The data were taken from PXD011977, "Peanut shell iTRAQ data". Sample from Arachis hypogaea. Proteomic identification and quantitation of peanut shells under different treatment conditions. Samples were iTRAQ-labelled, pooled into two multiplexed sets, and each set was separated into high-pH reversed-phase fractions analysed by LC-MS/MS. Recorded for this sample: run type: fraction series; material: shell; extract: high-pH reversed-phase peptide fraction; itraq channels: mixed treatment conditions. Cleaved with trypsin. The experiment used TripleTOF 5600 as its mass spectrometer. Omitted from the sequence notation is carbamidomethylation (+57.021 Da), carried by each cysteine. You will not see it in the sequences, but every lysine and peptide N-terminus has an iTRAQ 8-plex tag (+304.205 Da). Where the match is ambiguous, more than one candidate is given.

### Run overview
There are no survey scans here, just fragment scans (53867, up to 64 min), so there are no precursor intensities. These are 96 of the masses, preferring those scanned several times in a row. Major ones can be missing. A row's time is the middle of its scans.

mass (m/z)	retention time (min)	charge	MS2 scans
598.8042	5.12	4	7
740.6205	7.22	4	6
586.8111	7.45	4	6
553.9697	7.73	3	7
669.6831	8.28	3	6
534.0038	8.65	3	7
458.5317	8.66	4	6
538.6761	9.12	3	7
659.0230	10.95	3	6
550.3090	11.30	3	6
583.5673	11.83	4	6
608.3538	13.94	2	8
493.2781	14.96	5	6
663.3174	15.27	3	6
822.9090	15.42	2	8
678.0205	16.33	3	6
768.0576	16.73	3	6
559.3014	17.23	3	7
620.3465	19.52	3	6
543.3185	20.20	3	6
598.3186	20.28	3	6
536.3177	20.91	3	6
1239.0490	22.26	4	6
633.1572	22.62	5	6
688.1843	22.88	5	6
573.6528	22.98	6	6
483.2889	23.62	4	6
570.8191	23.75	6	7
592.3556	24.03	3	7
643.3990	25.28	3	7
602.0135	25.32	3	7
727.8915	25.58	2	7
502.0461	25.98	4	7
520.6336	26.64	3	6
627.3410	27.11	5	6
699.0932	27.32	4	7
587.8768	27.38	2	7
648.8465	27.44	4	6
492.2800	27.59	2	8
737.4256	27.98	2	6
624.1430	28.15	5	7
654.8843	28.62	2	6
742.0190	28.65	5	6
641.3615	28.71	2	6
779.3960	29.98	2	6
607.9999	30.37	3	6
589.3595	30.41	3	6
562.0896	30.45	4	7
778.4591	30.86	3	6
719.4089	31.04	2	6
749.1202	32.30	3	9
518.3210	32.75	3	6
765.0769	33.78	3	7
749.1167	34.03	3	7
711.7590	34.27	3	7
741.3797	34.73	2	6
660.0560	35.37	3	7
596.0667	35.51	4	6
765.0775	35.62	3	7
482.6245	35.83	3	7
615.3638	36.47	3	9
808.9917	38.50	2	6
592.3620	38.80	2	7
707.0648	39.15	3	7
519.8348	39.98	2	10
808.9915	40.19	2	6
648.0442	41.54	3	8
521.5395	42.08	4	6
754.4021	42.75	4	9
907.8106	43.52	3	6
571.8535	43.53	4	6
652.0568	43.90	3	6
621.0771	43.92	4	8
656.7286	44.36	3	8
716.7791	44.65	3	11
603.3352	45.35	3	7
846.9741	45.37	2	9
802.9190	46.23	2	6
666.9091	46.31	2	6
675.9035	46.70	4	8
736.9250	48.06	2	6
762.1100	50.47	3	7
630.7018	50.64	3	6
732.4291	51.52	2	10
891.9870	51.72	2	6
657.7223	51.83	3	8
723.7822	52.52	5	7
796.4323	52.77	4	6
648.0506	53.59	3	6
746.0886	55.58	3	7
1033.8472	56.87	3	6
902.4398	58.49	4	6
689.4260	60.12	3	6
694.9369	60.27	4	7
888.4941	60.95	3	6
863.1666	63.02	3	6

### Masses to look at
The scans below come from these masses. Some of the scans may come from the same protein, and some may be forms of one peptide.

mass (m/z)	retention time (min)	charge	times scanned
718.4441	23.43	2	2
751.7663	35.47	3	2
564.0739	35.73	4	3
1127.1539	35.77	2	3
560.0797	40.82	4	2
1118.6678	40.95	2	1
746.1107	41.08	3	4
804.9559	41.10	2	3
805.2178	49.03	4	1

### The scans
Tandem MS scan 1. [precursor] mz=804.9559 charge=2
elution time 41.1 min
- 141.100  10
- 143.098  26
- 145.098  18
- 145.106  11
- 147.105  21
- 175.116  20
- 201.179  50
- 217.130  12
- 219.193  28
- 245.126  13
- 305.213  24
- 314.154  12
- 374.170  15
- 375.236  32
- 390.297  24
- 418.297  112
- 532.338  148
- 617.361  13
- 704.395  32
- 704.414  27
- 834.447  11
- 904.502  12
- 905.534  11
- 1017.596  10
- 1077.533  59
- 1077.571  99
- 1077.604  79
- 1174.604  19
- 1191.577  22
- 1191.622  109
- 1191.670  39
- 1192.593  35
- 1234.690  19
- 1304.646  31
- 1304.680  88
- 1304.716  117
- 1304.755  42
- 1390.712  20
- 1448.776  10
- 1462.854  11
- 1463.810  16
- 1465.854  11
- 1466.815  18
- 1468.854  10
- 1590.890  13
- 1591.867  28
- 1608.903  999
What each peak is:
175.12 y1
375.24 y3
617.36 y5
704.40 y6
1077.57 y9
1191.62 y10
418.30 b1
532.34 b2
245.13 y2-NH3
390.30 a1
374.17 internal PFE
305.21 whole tag
ID: LNPFESLELSR (secure, 99%)
Source protein: Clathrin heavy chain (Ahy_B10g103140, A0A444X3L0)

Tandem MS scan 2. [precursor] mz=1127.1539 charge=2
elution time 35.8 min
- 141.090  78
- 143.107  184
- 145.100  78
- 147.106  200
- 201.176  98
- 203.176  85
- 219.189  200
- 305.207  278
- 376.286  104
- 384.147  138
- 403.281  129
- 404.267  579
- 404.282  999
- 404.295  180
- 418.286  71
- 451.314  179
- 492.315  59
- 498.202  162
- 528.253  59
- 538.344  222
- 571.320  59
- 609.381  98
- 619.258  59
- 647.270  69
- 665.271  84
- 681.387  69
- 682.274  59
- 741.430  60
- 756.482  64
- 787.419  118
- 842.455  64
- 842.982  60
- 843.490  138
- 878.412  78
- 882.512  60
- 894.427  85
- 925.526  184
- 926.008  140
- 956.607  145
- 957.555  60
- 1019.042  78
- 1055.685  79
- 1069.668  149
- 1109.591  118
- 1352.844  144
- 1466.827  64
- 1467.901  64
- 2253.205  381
What each peak is:
451.31 y1
538.34 y2
609.38 y3
843.49 y5
1069.67 y7
1466.83 y11
404.28 b1
787.42 b5
376.29 a1
384.15 internal PGND
305.21 whole tag
ID: VPGNDNPSVLISFASK (probable, 90%)
Source protein: a variant or close relative of Clathrin heavy chain (Ahy_B10g103140, A0A444X3L0)

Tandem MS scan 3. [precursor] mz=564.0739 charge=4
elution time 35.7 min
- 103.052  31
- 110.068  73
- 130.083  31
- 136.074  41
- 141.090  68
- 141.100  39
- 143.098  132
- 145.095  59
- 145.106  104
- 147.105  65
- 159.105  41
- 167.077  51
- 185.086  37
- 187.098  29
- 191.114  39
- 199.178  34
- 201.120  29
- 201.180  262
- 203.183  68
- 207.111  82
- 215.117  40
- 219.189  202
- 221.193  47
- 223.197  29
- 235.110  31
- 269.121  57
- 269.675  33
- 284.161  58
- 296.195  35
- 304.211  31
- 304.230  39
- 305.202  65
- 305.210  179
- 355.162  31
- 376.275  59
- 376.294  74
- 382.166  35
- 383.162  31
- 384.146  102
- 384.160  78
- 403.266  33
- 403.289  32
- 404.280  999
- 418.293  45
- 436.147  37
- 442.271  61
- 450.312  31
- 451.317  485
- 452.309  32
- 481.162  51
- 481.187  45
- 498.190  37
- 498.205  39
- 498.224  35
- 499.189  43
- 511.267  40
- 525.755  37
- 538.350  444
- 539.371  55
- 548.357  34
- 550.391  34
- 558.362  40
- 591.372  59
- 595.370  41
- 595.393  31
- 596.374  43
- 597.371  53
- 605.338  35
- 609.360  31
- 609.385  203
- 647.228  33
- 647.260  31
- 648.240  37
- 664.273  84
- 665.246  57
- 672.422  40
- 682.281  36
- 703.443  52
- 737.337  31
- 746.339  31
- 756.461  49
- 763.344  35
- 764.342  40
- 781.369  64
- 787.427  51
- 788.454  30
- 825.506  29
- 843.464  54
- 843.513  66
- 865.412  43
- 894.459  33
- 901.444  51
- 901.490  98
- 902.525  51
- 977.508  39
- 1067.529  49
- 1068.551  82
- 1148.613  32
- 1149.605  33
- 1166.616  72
Same neutral mass as scan 2, at another charge and at about the same time. The peaks in common include scan 2's b1, b5, y1, y2 and y3.
What each peak is:
451.32 y1
538.35 y2
269.68 y2(2+)
609.39 y3
305.20 y3(2+)
756.46 y4
404.28 b1
558.36 b3
787.43 b5
591.37 y3-H2O
296.20 y3-H2O(2+)
1067.53 b8-H2O
1166.62 b9-H2O
284.16 internal PSV
ID: VPGNDNPSVLISFASK (probable, 90%)
Source protein: a variant or close relative of Clathrin heavy chain (Ahy_B10g103140, A0A444X3L0)

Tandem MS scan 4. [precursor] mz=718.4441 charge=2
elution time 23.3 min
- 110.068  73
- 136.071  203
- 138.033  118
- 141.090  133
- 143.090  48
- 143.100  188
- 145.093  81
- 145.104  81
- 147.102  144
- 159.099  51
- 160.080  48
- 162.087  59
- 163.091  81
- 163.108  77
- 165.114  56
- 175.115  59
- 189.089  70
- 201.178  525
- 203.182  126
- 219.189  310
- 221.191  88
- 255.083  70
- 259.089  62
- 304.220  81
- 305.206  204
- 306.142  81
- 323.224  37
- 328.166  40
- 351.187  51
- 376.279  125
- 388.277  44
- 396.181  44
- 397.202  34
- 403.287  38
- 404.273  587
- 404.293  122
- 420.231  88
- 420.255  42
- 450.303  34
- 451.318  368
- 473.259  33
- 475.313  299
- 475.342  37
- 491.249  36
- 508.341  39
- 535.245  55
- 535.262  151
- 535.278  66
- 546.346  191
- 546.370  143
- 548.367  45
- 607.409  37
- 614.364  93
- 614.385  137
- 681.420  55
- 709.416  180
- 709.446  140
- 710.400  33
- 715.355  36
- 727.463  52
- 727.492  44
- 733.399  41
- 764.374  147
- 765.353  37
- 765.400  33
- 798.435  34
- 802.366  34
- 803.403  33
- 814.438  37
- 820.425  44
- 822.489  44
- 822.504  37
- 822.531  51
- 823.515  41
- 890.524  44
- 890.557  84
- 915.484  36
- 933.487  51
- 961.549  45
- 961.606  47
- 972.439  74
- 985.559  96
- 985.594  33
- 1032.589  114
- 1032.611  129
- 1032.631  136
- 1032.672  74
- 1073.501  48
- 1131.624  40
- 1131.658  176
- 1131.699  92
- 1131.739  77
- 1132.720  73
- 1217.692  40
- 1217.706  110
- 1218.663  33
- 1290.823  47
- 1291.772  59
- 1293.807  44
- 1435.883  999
What each peak is:
451.32 y1
614.39 y2
727.46 y3
890.52 y4
961.55 y5
1032.61 y6
404.27 b1
475.31 b2
546.35 b3
709.42 b4
822.50 b5
985.56 b6
376.28 a1
681.42 a4
709.45 precursor-H2O(2+)
306.14 internal AAY
ID: VAAYIYK (secure, 99%)
Source protein: Clathrin heavy chain (Ahy_B10g103140, A0A444X3L0)

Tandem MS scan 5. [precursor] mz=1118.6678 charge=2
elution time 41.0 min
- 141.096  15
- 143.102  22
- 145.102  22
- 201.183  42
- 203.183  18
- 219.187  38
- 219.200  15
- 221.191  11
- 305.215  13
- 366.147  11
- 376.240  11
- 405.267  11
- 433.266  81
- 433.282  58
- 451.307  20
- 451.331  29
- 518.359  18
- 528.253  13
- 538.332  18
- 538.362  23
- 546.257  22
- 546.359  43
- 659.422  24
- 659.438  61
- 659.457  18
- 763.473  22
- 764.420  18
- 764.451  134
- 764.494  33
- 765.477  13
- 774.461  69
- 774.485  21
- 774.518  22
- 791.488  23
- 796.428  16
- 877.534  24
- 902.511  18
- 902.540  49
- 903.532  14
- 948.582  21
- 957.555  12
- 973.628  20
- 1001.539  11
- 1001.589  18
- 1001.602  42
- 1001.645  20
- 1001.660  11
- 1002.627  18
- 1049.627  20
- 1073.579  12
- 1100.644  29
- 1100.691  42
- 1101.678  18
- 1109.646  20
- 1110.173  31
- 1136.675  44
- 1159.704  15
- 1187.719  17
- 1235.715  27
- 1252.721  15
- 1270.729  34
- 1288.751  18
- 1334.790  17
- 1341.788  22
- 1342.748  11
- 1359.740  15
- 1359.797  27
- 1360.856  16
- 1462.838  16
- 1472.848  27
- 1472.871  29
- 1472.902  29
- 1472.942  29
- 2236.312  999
What each peak is:
764.45 y4
877.53 y5
948.58 y6
1049.63 y7
1235.72 y9
1334.79 y10
1462.84 y11
433.27 b1
546.36 b2
659.44 b3
774.46 b4
902.51 b5
1001.59 b6
1100.64 b7
1288.75 b9
1359.80 b10
1472.87 b11
1270.73 b9-H2O
1341.79 b10-H2O
1342.75 b10-NH3
518.36 a2
1109.65 precursor-H2O(2+)
2236.31 precursor
305.22 whole tag
ID: QLIDQVVSTALPESK (secure, 99%)
Source protein: Clathrin heavy chain (Ahy_B10g103140, A0A444X3L0)

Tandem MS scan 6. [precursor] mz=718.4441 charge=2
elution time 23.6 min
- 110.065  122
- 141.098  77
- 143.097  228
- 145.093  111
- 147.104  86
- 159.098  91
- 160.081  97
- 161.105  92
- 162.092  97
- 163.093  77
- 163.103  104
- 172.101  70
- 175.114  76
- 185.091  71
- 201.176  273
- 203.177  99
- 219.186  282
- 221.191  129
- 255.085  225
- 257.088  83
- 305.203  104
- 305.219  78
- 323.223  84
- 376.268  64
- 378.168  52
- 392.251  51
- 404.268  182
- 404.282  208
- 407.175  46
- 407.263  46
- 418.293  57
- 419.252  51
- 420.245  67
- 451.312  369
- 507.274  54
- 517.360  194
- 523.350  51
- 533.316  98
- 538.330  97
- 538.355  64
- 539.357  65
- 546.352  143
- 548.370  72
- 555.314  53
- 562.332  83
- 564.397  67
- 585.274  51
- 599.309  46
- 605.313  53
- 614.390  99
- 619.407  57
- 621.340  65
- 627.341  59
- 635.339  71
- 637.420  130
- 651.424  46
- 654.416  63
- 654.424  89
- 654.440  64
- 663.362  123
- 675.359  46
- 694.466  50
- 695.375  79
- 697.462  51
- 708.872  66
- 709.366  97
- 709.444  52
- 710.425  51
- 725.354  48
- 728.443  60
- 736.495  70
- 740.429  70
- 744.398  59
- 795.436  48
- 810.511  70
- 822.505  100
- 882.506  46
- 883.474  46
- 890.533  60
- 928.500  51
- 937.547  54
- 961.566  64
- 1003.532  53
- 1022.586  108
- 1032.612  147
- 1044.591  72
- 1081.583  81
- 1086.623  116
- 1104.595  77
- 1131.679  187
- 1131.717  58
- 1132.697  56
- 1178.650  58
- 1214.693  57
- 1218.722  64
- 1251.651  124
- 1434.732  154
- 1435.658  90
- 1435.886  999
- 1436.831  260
Same precursor as scan 4 and at about the same time. Shared peaks include scan 4's b1, b3, b5, y1, y2, y4, y5 and y6.
What each peak is:
451.31 y1
614.39 y2
890.53 y4
961.57 y5
1032.61 y6
404.28 b1
546.35 b3
822.51 b5
710.43 y3-NH3
709.44 precursor-H2O(2+)
1435.89 precursor
ID: VAAYIYK (probable, 90%)
Source protein: Clathrin heavy chain (Ahy_B10g103140, A0A444X3L0)

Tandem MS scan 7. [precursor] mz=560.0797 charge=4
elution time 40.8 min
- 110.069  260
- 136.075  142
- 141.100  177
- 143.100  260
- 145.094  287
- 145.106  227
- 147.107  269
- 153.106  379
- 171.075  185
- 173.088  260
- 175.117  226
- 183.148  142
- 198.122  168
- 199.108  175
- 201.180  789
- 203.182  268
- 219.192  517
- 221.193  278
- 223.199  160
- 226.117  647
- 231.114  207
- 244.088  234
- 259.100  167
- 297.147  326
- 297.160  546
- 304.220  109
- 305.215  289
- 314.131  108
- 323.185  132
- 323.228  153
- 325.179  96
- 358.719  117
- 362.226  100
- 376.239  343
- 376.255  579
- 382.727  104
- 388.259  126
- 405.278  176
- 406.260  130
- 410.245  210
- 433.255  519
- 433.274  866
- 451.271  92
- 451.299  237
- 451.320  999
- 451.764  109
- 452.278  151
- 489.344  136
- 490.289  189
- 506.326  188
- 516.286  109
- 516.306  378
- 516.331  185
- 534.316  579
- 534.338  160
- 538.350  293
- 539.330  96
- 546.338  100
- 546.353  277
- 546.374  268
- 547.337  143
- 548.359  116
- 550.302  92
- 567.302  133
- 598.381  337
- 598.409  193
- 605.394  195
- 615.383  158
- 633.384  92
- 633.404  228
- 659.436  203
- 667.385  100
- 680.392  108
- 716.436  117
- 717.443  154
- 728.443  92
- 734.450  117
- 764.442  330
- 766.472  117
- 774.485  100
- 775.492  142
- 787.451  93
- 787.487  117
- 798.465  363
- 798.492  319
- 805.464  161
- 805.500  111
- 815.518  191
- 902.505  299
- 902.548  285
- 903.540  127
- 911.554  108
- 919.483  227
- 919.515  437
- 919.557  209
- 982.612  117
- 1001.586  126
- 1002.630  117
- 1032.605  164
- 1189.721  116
What each peak is:
451.32 y1
538.35 y2
667.39 y3
764.44 y4
382.73 y4(2+)
902.51 y14(2+)
451.76 y14(4+)
433.27 b1
546.35 b2
659.44 b3
1001.59 b6
1032.61 y7-NH3
516.31 y7-H2O(2+)
405.28 a1
ID: QLIDQVVSTALPESK with an M+1 precursor (secure, 99%)
Source protein: Clathrin heavy chain (Ahy_B10g103140, A0A444X3L0)

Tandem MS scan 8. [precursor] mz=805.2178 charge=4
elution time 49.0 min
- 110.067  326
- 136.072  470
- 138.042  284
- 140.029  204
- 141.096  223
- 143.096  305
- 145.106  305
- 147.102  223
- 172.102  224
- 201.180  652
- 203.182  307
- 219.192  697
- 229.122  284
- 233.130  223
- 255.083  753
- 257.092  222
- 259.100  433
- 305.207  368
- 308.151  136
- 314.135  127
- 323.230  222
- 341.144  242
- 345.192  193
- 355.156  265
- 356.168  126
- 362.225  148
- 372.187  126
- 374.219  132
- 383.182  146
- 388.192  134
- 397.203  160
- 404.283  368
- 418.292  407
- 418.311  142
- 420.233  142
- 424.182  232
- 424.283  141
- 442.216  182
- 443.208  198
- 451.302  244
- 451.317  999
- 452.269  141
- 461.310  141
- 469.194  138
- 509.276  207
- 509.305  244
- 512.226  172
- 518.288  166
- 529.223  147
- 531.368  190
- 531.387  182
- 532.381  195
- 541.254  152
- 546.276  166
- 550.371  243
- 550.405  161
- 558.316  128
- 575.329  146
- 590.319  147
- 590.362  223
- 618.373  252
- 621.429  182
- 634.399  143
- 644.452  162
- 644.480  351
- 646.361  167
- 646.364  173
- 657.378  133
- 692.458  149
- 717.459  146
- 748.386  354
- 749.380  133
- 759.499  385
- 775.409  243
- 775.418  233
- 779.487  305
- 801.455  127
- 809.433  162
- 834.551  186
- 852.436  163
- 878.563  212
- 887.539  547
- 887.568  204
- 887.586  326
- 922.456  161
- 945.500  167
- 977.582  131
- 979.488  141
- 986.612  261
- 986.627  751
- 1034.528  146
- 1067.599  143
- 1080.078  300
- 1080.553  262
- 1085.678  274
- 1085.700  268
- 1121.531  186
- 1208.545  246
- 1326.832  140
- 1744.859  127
What each peak is:
451.32 y1
621.43 y3
692.46 y4
779.49 y5
878.56 y6
418.29 b1
531.39 b2
759.50 b4
887.54 b5
986.61 b6
1085.68 b7
ID: LLIDQVVSTALPESQSPEQVSAAVK (probable, 90%)
Source protein: a variant or close relative of Clathrin heavy chain (Ahy_B10g103140, A0A444X3L0)

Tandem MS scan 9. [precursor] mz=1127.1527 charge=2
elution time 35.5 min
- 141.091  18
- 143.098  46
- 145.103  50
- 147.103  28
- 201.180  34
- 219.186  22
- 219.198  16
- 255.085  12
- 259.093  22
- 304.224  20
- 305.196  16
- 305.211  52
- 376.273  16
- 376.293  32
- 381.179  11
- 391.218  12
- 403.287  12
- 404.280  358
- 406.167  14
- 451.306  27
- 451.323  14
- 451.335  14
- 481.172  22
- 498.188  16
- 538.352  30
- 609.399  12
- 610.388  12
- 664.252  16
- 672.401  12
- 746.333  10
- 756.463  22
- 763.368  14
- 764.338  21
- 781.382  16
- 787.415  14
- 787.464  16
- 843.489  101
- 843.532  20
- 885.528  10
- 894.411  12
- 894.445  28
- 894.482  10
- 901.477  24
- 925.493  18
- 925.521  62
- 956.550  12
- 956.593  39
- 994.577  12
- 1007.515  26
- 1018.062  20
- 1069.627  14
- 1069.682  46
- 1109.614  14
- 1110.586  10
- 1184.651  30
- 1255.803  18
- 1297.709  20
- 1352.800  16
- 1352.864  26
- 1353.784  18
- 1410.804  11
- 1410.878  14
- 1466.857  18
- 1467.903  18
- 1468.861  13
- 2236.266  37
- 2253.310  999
The same precursor as scan 2 and at about the same time. The peaks in common include that scan's b1, b5, y1, y2, y5 and y11.
What each peak is:
451.32 y1
538.35 y2
609.40 y3
756.46 y4
843.49 y5
1352.80 y10
1466.86 y11
925.49 y15(2+)
404.28 b1
672.40 b4
787.42 b5
901.48 b6
1297.71 b10
1410.80 b11
376.29 a1
305.21 whole tag
ID: VPGNDNPSVLISFASK (secure, 99%)
Source protein: a variant or close relative of Clathrin heavy chain (Ahy_B10g103140, A0A444X3L0)

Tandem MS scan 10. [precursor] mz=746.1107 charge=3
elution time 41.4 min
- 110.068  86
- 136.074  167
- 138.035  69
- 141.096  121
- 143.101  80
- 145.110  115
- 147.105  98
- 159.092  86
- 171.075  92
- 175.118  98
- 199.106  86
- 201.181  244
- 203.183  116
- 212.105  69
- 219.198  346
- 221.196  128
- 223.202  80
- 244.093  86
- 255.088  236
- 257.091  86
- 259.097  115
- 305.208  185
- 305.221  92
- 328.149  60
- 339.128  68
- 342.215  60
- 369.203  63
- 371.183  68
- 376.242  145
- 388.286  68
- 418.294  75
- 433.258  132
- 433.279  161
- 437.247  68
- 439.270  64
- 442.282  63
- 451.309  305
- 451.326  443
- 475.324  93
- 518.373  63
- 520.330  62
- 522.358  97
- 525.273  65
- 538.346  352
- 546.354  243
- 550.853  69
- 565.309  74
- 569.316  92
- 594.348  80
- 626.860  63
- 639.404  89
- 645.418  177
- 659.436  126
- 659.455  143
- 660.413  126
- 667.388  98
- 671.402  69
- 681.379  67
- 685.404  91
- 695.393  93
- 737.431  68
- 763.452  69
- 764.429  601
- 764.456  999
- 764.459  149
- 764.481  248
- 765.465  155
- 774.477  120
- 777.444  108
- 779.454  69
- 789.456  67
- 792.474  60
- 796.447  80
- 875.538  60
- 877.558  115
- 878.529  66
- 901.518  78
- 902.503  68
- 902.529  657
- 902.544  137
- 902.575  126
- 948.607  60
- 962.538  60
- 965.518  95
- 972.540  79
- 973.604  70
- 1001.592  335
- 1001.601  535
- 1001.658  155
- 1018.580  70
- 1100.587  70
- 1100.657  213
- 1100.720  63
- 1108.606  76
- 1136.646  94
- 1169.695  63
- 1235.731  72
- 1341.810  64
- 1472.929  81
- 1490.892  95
Same neutral mass as scan 5, in a different charge state and at about the same time. Shared peaks include that scan's b2, b3, b4, b5, b6, b7, y4 and y9.
What each peak is:
451.33 y1
538.35 y2
667.39 y3
764.46 y4
439.27 y5(2+)
1136.65 y8
1235.73 y9
433.28 b1
546.35 b2
659.44 b3
774.48 b4
902.53 b5
1001.59 b6
1100.66 b7
520.33 y2-H2O
1169.70 b8-H2O
973.60 a6
765.47 y4+i
ID: QLIDQVVSTALPESK (secure, 99%)
Source protein: Clathrin heavy chain (Ahy_B10g103140, A0A444X3L0)

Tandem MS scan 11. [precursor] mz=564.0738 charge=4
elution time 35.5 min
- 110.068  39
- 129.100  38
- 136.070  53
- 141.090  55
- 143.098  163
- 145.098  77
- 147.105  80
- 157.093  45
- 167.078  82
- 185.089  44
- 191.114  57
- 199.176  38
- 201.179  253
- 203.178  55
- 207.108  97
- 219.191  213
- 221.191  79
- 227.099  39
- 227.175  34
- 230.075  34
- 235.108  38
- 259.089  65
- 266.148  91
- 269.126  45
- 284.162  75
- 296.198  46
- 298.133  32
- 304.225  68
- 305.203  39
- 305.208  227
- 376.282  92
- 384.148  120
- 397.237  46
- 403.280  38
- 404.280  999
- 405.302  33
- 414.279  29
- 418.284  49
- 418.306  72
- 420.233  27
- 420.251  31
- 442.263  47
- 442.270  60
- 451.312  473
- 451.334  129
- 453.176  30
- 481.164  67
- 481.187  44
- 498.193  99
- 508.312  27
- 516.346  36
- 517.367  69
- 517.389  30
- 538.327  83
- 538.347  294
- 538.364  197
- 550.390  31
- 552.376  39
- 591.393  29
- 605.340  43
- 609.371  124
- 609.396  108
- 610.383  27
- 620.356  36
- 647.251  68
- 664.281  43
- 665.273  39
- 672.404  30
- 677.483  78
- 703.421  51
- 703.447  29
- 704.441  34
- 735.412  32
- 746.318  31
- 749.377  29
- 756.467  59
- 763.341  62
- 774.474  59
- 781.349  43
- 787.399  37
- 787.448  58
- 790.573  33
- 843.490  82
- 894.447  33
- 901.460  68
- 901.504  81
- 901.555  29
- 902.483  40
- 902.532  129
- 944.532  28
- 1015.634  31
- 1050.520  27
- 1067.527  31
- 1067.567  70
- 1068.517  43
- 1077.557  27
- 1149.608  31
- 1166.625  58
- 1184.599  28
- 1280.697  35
The same precursor as scan 3 and at about the same time. The peaks in common include scan 3's b1, y1, y2, y3, y3(2+) and y4.
What each peak is:
451.31 y1
538.35 y2
609.40 y3
305.20 y3(2+)
756.47 y4
843.49 y5
404.28 b1
672.40 b4
901.46 b6
1184.60 b9
296.20 y3-H2O(2+)
1067.53 b8-H2O
1068.52 b8-NH3
1166.63 b9-H2O
1280.70 b10-NH3
376.28 a1
266.15 internal PSV-H2O
269.13 internal PGN
284.16 internal PSV
498.19 internal PGNDN
ID: VPGNDNPSVLISFASK (secure, 99%)
Source protein: a variant or close relative of Clathrin heavy chain (Ahy_B10g103140, A0A444X3L0)

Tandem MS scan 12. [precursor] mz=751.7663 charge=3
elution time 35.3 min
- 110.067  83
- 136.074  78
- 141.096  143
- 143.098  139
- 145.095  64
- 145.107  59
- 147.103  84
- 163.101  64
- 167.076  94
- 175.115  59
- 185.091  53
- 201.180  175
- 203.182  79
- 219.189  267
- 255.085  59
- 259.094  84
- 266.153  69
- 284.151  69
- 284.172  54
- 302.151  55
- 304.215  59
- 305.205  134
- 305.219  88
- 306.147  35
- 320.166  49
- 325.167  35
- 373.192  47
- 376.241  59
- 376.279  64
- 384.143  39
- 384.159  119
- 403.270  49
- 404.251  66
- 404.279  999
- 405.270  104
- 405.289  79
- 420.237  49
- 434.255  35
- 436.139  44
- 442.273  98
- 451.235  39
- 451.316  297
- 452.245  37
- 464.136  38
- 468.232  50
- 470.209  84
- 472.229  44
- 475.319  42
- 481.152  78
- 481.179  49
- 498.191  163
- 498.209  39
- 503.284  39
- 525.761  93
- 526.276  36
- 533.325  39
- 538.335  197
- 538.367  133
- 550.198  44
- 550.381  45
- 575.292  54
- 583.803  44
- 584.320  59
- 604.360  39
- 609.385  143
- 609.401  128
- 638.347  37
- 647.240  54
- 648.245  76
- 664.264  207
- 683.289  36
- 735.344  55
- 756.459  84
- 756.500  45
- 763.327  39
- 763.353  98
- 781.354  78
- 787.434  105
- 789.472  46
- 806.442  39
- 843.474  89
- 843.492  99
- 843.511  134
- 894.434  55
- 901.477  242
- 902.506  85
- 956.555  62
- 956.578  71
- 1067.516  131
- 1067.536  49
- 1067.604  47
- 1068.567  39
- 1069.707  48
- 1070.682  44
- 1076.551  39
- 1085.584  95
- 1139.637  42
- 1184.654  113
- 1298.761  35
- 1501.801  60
Same neutral mass as scan 3, in a different charge state and at about the same time. Recurring here: scan 3's b1, b5, y1, y3 and y4.
What each peak is:
451.32 y1
609.39 y3
756.46 y4
843.49 y5
956.58 y6
404.28 b1
787.43 b5
901.48 b6
1067.54 b8-H2O
376.28 a1
306.15 internal SFA
ID: VPGNDNPSVLISFASK (secure, 99%)
Source protein: a variant or close relative of Clathrin heavy chain (Ahy_B10g103140, A0A444X3L0)

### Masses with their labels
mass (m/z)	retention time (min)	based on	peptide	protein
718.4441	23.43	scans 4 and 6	VAAYIYK	Clathrin heavy chain (A0A444X3L0)
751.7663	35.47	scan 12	VPGNDNPSVLISFASK	a variant or close relative of Clathrin heavy chain (A0A444X3L0)
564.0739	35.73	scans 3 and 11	VPGNDNPSVLISFASK	a variant or close relative of Clathrin heavy chain (A0A444X3L0)
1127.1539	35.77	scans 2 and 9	VPGNDNPSVLISFASK	a variant or close relative of Clathrin heavy chain (A0A444X3L0)
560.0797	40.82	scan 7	QLIDQVVSTALPESK with an M+1 precursor	Clathrin heavy chain (A0A444X3L0)
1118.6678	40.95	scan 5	QLIDQVVSTALPESK	Clathrin heavy chain (A0A444X3L0)
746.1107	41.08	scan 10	QLIDQVVSTALPESK	Clathrin heavy chain (A0A444X3L0)
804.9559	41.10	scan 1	LNPFESLELSR	Clathrin heavy chain (A0A444X3L0)
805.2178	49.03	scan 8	LLIDQVVSTALPESQSPEQVSAAVK	a variant or close relative of Clathrin heavy chain (A0A444X3L0)

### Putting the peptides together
- Scans 1, 2, 3, 4, 5, 6, 7, 8, 9, 10, 11 and 12: 5 peptides of Clathrin heavy chain (Ahy_B10g103140, A0A444X3L0) or of its close relatives.